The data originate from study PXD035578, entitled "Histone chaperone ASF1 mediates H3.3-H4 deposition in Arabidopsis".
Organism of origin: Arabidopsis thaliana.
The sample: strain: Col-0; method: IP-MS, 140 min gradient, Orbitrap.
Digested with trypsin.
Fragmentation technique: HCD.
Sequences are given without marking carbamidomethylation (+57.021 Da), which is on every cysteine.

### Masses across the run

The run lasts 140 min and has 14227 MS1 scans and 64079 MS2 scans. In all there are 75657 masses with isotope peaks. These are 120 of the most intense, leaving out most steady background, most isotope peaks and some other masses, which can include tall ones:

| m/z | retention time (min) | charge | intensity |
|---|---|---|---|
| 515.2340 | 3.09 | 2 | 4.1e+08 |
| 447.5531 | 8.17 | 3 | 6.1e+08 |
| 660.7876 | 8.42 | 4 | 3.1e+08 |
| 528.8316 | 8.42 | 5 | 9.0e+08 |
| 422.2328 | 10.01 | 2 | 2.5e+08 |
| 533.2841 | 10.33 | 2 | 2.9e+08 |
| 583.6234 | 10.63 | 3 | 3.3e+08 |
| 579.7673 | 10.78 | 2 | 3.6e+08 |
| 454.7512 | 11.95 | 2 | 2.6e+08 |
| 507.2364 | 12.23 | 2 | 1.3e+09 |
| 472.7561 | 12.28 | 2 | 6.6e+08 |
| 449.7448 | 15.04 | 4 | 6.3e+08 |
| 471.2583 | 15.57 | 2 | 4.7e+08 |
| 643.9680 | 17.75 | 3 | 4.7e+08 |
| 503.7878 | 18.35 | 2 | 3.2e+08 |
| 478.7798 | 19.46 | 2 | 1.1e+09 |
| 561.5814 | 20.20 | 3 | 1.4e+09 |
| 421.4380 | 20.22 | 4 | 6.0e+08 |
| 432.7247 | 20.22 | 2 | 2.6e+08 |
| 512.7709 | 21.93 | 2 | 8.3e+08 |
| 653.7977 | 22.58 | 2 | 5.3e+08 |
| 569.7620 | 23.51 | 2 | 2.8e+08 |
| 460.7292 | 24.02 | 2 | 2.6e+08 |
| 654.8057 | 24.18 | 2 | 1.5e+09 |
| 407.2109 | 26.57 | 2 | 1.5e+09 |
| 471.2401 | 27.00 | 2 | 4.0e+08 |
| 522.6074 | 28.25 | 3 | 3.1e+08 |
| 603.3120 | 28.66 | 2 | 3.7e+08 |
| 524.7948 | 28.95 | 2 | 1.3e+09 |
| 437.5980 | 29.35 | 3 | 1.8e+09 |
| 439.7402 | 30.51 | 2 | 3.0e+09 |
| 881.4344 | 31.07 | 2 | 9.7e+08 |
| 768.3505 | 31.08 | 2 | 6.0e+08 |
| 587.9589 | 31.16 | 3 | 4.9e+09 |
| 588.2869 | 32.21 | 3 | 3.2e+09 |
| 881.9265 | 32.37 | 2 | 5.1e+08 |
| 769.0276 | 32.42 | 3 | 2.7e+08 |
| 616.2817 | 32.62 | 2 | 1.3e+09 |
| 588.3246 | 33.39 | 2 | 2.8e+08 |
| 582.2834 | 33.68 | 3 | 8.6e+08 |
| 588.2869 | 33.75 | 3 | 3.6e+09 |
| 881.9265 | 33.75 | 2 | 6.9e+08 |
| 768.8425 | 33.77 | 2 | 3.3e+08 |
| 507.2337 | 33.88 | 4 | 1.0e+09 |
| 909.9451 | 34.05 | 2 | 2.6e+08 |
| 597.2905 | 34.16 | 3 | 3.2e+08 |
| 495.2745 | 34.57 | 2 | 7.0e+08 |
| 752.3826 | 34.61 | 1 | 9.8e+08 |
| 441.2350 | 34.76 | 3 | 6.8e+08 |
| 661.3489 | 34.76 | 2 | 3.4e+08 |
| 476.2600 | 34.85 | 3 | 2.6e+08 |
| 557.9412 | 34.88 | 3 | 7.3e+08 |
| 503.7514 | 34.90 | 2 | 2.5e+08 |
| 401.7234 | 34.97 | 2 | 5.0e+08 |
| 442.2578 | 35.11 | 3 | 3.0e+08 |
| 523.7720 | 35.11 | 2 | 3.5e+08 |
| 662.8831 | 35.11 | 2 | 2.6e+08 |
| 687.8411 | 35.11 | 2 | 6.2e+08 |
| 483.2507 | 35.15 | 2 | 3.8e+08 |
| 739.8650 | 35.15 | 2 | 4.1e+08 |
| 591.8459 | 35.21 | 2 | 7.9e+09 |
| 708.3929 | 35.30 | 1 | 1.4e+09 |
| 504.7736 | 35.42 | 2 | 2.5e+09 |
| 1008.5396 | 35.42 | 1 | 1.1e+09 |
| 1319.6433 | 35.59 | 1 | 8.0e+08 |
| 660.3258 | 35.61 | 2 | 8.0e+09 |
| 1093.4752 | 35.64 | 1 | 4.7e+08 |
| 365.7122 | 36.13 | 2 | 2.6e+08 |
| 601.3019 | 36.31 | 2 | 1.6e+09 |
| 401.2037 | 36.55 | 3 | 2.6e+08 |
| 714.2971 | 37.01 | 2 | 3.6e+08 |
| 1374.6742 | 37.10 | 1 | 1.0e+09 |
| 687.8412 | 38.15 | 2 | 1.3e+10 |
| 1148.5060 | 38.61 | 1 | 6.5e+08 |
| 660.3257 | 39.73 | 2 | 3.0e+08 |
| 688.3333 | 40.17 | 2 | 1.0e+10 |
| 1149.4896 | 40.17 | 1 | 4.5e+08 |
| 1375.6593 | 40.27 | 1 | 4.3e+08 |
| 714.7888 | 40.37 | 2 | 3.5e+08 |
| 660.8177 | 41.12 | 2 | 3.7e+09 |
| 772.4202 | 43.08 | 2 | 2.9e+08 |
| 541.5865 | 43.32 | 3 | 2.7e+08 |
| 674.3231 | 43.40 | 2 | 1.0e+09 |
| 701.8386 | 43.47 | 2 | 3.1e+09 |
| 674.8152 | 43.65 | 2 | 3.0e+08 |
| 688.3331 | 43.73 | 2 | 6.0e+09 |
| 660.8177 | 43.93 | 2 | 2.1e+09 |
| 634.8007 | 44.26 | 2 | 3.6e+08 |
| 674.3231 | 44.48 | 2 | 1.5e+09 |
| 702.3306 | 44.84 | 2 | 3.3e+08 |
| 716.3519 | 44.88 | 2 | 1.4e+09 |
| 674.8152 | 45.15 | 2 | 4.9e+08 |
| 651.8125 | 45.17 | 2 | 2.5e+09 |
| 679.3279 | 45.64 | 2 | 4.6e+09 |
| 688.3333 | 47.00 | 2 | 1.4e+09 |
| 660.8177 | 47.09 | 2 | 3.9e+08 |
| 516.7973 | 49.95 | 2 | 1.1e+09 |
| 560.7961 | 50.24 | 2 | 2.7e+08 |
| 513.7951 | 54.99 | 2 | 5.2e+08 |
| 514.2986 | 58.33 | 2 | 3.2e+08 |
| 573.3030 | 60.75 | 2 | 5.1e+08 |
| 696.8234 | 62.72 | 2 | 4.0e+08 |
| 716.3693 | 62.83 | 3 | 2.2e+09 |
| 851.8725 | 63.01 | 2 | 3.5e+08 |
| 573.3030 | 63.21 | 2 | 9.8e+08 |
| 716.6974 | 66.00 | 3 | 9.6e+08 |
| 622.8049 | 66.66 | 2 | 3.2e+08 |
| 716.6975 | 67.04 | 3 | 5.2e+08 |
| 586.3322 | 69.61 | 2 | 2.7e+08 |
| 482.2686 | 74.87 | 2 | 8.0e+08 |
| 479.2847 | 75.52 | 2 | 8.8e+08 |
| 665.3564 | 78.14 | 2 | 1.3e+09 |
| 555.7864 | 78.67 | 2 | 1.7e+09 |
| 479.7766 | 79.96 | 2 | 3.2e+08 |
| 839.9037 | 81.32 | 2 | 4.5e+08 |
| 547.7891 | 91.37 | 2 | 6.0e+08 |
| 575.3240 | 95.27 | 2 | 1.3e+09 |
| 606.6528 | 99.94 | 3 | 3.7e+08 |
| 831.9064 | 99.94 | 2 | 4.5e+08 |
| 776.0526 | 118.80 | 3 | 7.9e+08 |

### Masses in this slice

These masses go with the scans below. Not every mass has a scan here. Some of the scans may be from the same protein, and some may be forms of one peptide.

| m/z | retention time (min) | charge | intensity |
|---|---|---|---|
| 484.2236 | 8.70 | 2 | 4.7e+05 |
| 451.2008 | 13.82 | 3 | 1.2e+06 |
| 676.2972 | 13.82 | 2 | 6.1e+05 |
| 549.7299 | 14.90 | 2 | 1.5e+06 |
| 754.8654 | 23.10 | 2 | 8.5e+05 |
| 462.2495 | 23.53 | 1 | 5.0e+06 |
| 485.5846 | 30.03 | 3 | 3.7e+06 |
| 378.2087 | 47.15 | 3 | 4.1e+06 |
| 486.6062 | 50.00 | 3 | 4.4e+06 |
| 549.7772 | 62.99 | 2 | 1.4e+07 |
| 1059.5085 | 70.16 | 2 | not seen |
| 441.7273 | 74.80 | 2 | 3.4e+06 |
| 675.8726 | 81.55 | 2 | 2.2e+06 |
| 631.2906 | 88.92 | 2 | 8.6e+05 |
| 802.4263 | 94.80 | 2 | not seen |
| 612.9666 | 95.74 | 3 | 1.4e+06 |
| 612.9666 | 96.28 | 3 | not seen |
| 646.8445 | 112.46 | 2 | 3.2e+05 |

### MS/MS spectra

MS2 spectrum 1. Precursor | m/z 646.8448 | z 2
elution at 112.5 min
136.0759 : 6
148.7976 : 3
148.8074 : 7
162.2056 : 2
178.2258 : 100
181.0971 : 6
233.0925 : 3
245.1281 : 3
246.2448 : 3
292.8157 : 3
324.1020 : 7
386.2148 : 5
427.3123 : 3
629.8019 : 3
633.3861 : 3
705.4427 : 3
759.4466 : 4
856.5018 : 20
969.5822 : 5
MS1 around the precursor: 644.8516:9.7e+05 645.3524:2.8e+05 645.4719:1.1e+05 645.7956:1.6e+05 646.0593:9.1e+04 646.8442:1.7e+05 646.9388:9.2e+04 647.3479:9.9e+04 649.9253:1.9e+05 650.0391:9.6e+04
Top candidate: YCLPFLLPNR
Probability correct: 0.90
Peak labels:
y3 386.2148
y6 759.4466
y7 856.5018
y8 969.5822
b2 324.1020
immonium Y 136.0759

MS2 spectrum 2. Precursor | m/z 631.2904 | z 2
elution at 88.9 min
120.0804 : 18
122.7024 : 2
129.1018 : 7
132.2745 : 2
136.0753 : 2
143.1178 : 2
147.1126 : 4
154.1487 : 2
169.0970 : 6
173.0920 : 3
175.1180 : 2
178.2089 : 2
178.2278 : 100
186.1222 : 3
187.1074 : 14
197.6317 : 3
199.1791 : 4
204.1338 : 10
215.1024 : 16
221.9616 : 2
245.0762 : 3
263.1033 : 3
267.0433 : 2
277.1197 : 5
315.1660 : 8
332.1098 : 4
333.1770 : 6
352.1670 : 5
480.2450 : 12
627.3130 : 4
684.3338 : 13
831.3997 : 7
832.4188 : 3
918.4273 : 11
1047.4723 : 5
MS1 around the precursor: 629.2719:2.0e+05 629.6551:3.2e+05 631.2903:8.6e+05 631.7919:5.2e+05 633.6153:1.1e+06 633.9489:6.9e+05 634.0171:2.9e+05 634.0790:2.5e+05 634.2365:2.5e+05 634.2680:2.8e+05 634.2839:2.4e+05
Top candidate: VDESFGFFEGK
Probability correct: 0.99
Peak labels:
y1 147.1126
y2 204.1338
y3 333.1770
y4 480.2450
y5 627.3130
y6 684.3338
y7 831.3997
y8 918.4273
y9 1047.4723
b2 215.1024
y1-H2O 129.1018
y2-H2O 186.1222
y3-H2O 315.1660
a2 187.1074
internal DE 245.0762
internal FE 277.1197
internal DES 332.1098
internal FGF 352.1670
immonium F 120.0804

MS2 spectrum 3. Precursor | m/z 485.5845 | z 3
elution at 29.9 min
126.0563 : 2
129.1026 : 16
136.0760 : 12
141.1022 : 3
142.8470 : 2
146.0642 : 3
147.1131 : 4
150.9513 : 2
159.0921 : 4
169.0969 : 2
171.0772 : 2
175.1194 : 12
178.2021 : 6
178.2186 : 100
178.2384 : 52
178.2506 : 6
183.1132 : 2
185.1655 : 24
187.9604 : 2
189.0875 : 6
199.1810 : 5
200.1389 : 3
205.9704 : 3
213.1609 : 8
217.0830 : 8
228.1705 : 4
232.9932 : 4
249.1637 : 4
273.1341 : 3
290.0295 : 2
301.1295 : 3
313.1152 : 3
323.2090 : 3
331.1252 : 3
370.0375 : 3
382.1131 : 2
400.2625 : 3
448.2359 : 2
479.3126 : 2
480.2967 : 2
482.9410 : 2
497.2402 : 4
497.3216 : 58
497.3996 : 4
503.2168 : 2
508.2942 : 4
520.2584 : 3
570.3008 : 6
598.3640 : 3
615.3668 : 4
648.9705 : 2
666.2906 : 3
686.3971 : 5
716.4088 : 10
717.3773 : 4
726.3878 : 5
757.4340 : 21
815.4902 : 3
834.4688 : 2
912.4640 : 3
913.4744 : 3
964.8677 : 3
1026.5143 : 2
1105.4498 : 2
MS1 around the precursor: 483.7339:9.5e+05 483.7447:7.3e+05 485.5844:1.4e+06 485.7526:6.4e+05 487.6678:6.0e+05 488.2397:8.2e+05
Top candidate: IVSENWNDPPKR
Probability correct: 0.99
Peak labels:
y1 175.1194
y3 400.2625
y4 497.3216
y4 2+ 249.1637
y6 726.3878
y7 912.4640
y8 1026.5143
b2 213.1609
y4-H2O 479.3126
y4-NH3 480.2967
a2 185.1655
internal SEN-H2O 313.1152
internal PPK 323.2090
internal SEN 331.1252
immonium W 159.0921
y7 M+1 913.4744

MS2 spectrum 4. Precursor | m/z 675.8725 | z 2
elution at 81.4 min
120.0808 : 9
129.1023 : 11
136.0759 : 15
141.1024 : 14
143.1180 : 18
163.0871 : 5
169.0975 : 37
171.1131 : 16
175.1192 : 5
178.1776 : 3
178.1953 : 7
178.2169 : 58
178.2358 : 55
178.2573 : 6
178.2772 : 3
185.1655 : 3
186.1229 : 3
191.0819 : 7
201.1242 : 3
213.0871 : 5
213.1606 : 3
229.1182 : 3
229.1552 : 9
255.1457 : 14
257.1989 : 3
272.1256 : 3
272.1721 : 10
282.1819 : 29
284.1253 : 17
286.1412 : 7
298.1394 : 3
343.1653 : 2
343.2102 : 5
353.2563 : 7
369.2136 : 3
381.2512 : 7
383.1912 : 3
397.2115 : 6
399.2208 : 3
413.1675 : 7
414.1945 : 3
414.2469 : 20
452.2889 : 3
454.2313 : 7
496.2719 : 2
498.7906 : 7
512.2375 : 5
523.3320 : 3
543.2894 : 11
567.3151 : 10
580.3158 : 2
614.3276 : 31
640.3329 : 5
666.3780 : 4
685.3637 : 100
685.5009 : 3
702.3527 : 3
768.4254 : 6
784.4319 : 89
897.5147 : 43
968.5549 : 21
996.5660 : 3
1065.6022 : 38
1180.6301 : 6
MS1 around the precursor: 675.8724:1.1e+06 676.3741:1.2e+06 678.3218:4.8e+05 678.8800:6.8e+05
Top candidate: GLDPALVAAEAAPR
Probability correct: 0.99
Peak labels:
y1 175.1192
y2 272.1721
y3 343.2102
y4 414.2469
y5 543.2894
y6 614.3276
y7 685.3637
y8 784.4319
y9 897.5147
y10 968.5549
y11 1065.6022
y12 1180.6301
b2 171.1131
b3 286.1412
b4 383.1912
b5 454.2313
b6 567.3151
b7 666.3780
y2-NH3 255.1457
a2 143.1180
internal PA-CO 141.1024
internal PA 169.0975
internal LV-CO 185.1655
internal LD-CO 201.1242
internal DP 213.0871
internal LV 213.1606
internal LD 229.1182
internal AAE 272.1256
internal PAL 282.1819
internal DPA 284.1253
internal PALV 381.2512
internal LDPA 397.2115
internal PALVA 452.2889

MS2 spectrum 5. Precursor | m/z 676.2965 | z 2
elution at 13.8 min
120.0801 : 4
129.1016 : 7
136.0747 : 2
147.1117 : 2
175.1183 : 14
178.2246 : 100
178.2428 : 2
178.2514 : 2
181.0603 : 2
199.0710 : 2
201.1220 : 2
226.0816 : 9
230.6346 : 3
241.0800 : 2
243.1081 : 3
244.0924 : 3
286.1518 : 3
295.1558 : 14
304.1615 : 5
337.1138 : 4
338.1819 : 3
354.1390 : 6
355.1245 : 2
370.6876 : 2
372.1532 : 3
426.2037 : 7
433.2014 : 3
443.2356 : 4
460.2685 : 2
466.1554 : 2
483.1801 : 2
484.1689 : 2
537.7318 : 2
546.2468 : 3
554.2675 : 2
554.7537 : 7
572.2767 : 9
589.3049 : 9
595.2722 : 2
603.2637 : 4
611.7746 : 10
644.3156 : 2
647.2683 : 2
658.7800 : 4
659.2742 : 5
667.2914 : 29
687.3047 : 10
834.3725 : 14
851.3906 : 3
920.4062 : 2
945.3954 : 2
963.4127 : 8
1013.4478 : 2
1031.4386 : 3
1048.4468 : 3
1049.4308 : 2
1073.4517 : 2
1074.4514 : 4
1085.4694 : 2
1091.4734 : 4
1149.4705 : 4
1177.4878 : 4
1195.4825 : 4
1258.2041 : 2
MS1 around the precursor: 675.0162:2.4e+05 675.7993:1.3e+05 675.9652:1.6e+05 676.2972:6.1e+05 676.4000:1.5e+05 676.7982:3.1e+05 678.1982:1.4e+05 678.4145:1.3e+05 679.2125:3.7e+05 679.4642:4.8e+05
Top candidate: ENQEFDERER
Probability correct: 0.99
Peak labels:
y1 175.1183
y2 304.1615
y3 460.2685
y4 589.3049
y6 851.3906
y6 2+ 426.2037
y8 2+ 554.7537
y9 2+ 611.7746
b2 244.0924
b3 372.1532
b8 1048.4468
b9 1177.4878
y2-H2O 286.1518
y3-NH3 443.2356
y4-NH3 572.2767
y5-NH3 687.3047
y6-NH3 834.3725
y7-NH3 963.4127
y8-NH3 1091.4734
y8-NH3 2+ 546.2468
y9-NH3 2+ 603.2637
b2-H2O 226.0816
b3-H2O 354.1390
b3-NH3 355.1245
b4-H2O 483.1801
b4-NH3 484.1689
parent-H2O 2+ 667.2914
internal NQ 243.1081
immonium F 120.0801

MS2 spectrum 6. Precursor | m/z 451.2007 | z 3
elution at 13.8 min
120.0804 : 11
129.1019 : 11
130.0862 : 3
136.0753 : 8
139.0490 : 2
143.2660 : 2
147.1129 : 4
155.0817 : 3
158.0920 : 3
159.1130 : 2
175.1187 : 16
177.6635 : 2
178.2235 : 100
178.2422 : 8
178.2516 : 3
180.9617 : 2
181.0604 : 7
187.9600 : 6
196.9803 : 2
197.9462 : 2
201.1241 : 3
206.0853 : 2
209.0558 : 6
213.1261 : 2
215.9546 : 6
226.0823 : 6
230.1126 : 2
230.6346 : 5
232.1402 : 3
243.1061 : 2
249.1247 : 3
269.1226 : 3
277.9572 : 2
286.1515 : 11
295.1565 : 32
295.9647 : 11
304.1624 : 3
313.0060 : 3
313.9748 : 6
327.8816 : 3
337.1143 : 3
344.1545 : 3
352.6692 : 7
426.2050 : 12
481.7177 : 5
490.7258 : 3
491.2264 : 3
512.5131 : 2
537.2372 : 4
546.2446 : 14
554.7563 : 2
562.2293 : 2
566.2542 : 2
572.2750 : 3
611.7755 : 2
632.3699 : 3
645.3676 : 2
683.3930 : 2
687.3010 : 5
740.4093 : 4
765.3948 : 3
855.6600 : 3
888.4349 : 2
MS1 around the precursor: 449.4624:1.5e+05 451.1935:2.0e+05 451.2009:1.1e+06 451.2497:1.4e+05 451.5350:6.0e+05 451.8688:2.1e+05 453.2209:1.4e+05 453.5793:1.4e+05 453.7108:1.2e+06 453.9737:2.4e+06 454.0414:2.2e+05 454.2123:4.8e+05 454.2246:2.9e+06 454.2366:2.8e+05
The same neutral mass as scan 5, at another charge and at about the same time. The peaks in common include that scan's y1, y2, y6 2+, y8 2+ and y9 2+.
Top candidate: ENQEFDERER
Probability correct: 0.99
Peak labels:
y1 175.1187
y2 304.1624
y3 2+ 230.6346
y4 2+ 295.1565
y5 2+ 352.6692
y6 2+ 426.2050
y7 2+ 490.7258
y8 2+ 554.7563
y9 2+ 611.7755
y1-NH3 158.0920
y2-H2O 286.1515
y4-NH3 572.2750
y5-NH3 687.3010
y7-H2O 2+ 481.7177
y8-NH3 2+ 546.2446
b2-H2O 226.0823
a3 344.1545
immonium F 120.0804
y7 2+ M+1 491.2264

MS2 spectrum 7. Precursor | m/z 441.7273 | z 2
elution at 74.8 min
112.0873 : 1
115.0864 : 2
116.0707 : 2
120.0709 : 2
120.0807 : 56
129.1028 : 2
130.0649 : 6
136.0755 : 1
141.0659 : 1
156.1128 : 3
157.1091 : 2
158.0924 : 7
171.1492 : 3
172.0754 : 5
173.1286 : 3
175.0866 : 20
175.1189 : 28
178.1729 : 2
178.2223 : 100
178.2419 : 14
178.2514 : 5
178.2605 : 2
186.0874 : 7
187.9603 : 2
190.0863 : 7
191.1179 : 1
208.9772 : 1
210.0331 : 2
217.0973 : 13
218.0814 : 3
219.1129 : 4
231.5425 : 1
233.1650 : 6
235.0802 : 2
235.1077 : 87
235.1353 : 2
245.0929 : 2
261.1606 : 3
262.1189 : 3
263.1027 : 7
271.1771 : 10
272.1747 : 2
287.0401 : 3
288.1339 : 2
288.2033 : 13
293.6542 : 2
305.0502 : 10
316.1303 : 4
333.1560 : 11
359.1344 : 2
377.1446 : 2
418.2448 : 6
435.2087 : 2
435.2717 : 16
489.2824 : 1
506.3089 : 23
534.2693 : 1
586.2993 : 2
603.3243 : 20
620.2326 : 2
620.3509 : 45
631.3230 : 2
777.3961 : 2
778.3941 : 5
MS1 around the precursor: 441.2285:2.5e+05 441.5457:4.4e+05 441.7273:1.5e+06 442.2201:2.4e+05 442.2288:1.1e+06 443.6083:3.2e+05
Top candidate: DFNAFIR
Probability correct: 0.90
Alternative assignments: FDGGAFLR, 0.10
Another sequence also explains some of the peaks.
Peak labels (best match):
y1 175.1189
y2 288.2033
y3 435.2717
y4 506.3089
y5 620.3509
b2 263.1027
b3 377.1446
y1-H2O 157.1091
y1-NH3 158.0924
y2-NH3 271.1771
y3-NH3 418.2448
y4-NH3 489.2824
y5-NH3 603.3243
b2-H2O 245.0929
b3-H2O 359.1344
a2 235.1077
internal NA 186.0874
internal AF-CO 191.1179
internal AF 219.1129
internal FI-CO 233.1650
internal FI 261.1606
internal FN 262.1189
internal FNA 333.1560
immonium R-NH3 112.0873
immonium F 120.0807

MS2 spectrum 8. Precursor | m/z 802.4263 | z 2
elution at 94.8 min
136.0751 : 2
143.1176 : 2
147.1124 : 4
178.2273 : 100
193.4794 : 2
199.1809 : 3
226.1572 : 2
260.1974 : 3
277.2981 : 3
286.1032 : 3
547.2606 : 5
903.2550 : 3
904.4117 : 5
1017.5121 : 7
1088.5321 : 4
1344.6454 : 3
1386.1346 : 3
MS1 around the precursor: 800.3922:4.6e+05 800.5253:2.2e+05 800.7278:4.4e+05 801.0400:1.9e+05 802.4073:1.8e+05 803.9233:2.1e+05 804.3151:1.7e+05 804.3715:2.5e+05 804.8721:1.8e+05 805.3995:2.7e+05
Top candidate: (pyro)-QQGIHIDEIAQQLK
Probability correct: 0.90
Peak labels:
y1 147.1124
y2 260.1974
b5 547.2606
b8 904.4117
b10 1088.5321
b12 1344.6454

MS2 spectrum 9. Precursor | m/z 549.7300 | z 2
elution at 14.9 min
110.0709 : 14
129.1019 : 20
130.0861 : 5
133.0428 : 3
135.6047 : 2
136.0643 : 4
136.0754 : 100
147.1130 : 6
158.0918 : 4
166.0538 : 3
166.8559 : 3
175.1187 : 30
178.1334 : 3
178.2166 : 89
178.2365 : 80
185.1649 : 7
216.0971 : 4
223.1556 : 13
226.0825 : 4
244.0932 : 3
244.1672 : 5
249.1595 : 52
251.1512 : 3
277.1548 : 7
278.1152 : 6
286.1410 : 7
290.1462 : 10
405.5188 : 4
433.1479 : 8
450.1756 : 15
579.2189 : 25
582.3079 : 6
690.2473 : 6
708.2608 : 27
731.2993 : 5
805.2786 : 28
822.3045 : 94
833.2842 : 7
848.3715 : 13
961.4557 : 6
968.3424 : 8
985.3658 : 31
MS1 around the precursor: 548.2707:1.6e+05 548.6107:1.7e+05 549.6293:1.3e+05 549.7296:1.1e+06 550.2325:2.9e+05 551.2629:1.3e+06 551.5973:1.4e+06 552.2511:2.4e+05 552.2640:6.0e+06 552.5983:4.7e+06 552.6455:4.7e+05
Top candidate: LYNEECDR
Probability correct: 0.99
Peak labels:
y1 175.1187
y2 290.1462
y3 450.1756
y4 579.2189
y5 708.2608
y6 822.3045
y7 985.3658
b2 277.1548
y1-NH3 158.0918
y3-NH3 433.1479
y5-H2O 690.2473
y6-NH3 805.2786
y7-NH3 968.3424
a2 249.1595
internal NE-CO 216.0971
internal NE-H2O 226.0825
internal NE 244.0932
internal YN 278.1152
immonium C(cam) 133.0428
immonium Y 136.0754

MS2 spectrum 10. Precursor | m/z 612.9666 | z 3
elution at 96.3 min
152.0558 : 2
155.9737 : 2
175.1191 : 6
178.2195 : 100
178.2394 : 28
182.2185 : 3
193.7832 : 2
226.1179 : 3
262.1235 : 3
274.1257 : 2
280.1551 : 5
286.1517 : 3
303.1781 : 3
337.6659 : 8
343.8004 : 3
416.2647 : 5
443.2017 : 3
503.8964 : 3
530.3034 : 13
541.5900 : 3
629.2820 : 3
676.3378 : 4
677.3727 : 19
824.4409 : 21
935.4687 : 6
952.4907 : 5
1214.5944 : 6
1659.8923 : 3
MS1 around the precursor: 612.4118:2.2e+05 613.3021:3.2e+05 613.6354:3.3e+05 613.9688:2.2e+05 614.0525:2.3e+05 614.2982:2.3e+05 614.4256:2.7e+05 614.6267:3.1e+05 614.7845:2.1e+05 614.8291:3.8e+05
Top candidate: M(ox)PQLHDFQFFNIQR
Probability correct: 0.99
Peak labels:
y1 175.1191
y2 303.1781
y3 416.2647
y4 530.3034
y5 677.3727
y6 824.4409
y7 952.4907
y9 1214.5944
y10 2+ 676.3378
b7 2+ 443.2017
y2-NH3 286.1517
y7-NH3 935.4687

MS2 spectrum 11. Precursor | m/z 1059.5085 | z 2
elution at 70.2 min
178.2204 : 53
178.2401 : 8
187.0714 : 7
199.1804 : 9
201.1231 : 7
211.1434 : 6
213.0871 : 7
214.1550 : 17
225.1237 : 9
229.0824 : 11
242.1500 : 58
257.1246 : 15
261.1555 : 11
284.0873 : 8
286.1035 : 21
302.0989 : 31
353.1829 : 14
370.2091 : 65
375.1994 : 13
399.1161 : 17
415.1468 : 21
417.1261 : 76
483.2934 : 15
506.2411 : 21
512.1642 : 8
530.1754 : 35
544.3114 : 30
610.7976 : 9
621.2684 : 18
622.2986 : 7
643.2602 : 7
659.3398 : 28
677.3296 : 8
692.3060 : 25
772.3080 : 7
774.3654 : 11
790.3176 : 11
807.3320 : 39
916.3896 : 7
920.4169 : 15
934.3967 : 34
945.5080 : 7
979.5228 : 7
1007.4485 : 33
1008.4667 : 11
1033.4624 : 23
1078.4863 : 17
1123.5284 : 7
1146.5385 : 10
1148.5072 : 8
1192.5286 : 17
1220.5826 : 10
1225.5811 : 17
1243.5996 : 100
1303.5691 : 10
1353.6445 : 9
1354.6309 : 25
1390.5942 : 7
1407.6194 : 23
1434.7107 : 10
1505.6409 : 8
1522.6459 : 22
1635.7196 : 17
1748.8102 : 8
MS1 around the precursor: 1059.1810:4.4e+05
Top candidate: IQQILDSQNASIDADMNNK
Probability correct: 0.99
Peak labels:
y2 261.1555
y3 375.1994
y4 506.2411
y5 621.2684
y6 692.3060
y7 807.3320
y8 920.4169
y9 1007.4485
y10 1078.4863
y11 1192.5286
y13 1407.6194
y14 1522.6459
y15 1635.7196
y16 1748.8102
b2 242.1500
b3 370.2091
b4 483.2934
y12-NH3 1303.5691
y13-NH3 1390.5942
b2-NH3 225.1237
b3-NH3 353.1829
a2 214.1550
internal DA 187.0714
internal SI 201.1231
internal QQ 257.1246
internal DAD 302.0989

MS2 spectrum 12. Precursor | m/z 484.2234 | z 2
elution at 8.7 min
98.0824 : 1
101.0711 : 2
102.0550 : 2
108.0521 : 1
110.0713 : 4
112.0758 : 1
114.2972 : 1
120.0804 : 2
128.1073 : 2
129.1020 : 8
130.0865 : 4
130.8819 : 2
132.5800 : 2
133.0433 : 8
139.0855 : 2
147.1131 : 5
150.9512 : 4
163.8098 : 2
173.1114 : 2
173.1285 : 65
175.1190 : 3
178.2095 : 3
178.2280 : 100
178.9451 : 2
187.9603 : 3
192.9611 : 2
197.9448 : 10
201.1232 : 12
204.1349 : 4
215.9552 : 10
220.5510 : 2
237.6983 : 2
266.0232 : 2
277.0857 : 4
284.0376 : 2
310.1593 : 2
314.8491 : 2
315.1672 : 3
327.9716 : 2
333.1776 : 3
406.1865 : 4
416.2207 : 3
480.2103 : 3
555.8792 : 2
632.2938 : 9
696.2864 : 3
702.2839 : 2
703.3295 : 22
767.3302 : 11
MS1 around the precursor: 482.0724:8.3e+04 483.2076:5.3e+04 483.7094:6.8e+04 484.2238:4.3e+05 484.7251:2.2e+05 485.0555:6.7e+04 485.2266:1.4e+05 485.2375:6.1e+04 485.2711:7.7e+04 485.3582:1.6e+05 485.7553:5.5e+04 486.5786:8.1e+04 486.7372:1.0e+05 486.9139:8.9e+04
Top candidate: SIASEM(ox)EGK
Probability correct: 0.99
Peak labels:
y1 147.1131
y2 204.1349
y3 333.1776
y4 480.2103
y6 696.2864
y7 767.3302
b2 201.1232
y1-H2O 129.1020
y1-NH3 130.0865
y3-H2O 315.1672
y6-CH4SO 632.2938
y7-CH4SO 703.3295
a2 173.1285
immonium E 102.0550

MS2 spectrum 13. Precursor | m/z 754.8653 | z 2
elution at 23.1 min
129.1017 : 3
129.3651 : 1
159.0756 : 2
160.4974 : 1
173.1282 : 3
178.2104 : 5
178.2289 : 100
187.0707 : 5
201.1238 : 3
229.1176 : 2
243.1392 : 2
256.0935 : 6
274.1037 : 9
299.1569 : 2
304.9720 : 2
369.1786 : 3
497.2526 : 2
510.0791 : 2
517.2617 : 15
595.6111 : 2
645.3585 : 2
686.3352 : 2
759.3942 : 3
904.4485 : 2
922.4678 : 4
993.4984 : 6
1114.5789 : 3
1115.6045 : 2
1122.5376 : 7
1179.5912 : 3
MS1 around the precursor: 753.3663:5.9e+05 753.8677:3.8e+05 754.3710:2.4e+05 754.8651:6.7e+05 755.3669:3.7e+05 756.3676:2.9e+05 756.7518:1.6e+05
Top candidate: DASIEAYNKPGSEK
Probability correct: 0.99
Peak labels:
y5 517.2617
y6 645.3585
y7 759.3942
y8 922.4678
y9 993.4984
y9 2+ 497.2526
y10 1122.5376
b2 187.0707
b3 274.1037
y1-H2O 129.1017
y8-H2O 904.4485
b3-H2O 256.0935
b4-H2O 369.1786
a2 159.0756

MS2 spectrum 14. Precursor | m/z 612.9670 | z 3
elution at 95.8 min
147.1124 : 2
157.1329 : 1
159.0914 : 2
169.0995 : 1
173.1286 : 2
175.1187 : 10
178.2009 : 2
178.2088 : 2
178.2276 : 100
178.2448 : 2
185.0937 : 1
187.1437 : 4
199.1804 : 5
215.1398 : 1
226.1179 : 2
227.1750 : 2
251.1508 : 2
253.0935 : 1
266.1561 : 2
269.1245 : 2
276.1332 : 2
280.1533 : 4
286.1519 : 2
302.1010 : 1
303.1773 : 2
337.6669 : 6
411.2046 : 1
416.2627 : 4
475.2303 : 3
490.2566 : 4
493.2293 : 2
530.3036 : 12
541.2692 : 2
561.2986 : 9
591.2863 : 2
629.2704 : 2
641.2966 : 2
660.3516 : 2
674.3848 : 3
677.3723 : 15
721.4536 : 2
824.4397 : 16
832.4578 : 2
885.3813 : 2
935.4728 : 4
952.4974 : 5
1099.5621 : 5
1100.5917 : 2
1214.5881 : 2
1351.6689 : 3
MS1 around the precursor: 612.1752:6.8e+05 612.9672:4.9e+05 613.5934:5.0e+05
The same precursor as scan 10 and at about the same time. Recurring here: that scan's y1, y2, y3, y4, y5, y6, y7 and y9.
Top candidate: M(ox)PQLHDFQFFNIQR
Probability correct: 0.99
Peak labels:
y1 175.1187
y2 303.1773
y3 416.2627
y4 530.3036
y5 677.3723
y6 824.4397
y7 952.4974
y8 1099.5621
y9 1214.5881
y2-NH3 286.1519
y5-NH3 660.3516
y7-NH3 935.4728
internal PQLHD 591.2863

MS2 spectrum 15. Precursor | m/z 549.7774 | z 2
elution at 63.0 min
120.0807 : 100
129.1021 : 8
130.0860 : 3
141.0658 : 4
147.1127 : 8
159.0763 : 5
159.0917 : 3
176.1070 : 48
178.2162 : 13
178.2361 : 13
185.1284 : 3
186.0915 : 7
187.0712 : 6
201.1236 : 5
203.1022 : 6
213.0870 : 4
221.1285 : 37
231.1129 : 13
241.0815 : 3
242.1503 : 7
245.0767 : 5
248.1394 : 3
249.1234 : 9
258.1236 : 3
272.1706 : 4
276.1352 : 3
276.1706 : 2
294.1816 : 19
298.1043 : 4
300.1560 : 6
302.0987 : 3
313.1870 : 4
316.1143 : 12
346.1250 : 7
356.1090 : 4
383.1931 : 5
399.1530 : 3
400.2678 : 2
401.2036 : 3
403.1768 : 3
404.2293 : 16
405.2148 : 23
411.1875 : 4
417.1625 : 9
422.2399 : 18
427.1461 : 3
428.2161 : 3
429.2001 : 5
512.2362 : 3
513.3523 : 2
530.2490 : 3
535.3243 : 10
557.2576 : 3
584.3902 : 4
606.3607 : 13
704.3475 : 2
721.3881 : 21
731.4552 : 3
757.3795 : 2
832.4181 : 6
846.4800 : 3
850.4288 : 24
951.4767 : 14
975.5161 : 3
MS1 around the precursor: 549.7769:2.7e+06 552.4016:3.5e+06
Top candidate: FTEDAIQFK
Probability correct: 0.99
Peak labels:
y1 147.1127
y2 294.1816
y3 422.2399
y4 535.3243
y5 606.3607
y6 721.3881
y7 850.4288
y8 951.4767
b2 249.1234
y1-H2O 129.1021
y1-NH3 130.0860
y2-H2O 276.1706
y3-H2O 404.2293
y3-NH3 405.2148
y7-H2O 832.4181
b2-H2O 231.1129
a2 221.1285
internal DA-CO 159.0763
internal AI 185.1284
internal DA 187.0712
internal IQ 242.1503
internal ED 245.0767
internal QF-CO 248.1394
internal QF 276.1352
internal EDA-H2O 298.1043
internal DAI 300.1560
internal AIQ 313.1870
internal EDA 316.1143
internal TED 346.1250
internal TEDA 417.1625
internal DAIQ 428.2161
internal EDAI 429.2001
immonium F 120.0807

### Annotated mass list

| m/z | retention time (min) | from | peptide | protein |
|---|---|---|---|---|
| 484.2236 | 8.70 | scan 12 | SIASEM(ox)EGK | CHR17 (or a close relative) |
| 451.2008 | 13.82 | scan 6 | ENQEFDERER | CHR17 (or a close relative) |
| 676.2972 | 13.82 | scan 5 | ENQEFDERER | CHR17 (or a close relative) |
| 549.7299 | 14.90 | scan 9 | LYNEECDR | CHR17 (or a close relative) |
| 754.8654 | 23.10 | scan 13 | DASIEAYNKPGSEK | CHR17 (or a close relative) |
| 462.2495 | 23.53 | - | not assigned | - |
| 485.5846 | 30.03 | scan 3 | IVSENWNDPPKR | CHR17 |
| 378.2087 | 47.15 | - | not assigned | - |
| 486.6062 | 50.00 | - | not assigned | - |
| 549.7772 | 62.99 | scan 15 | FTEDAIQFK | CHR17 (or a close relative) |
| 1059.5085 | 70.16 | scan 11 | IQQILDSQNASIDADMNNK | CHR17 |
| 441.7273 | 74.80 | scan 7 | DFNAFIR | CHR17 |
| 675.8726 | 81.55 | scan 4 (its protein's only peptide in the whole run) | GLDPALVAAEAAPR | PPME1 (or a close relative) (rests on one peptide) |
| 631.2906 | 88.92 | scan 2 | VDESFGFFEGK | F21C20.70 |
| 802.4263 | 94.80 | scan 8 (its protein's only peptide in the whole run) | (pyro)-QQGIHIDEIAQQLK | RPA2A (rests on one peptide) |
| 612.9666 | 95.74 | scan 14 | M(ox)PQLHDFQFFNIQR | CHR17 (or a close relative) |
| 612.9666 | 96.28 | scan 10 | M(ox)PQLHDFQFFNIQR | CHR17 (or a close relative) |
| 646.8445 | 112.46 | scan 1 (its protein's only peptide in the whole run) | YCLPFLLPNR | MTR4 (rests on one peptide) |

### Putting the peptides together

- Scans 3, 5, 6, 7, 9, 10, 11, 12, 13, 14 and 15: 9 peptides of ISWI chromatin-remodeling complex ATPase CHR17 (CHR17, F4JY24). These scans cover residues 100-118, 551-564, 705-713, 738-749, 781-794, 854-860, 872-880, 951-958 and 1013-1022 of its 1069 residues. 6 of the peptides could also come from a close relative.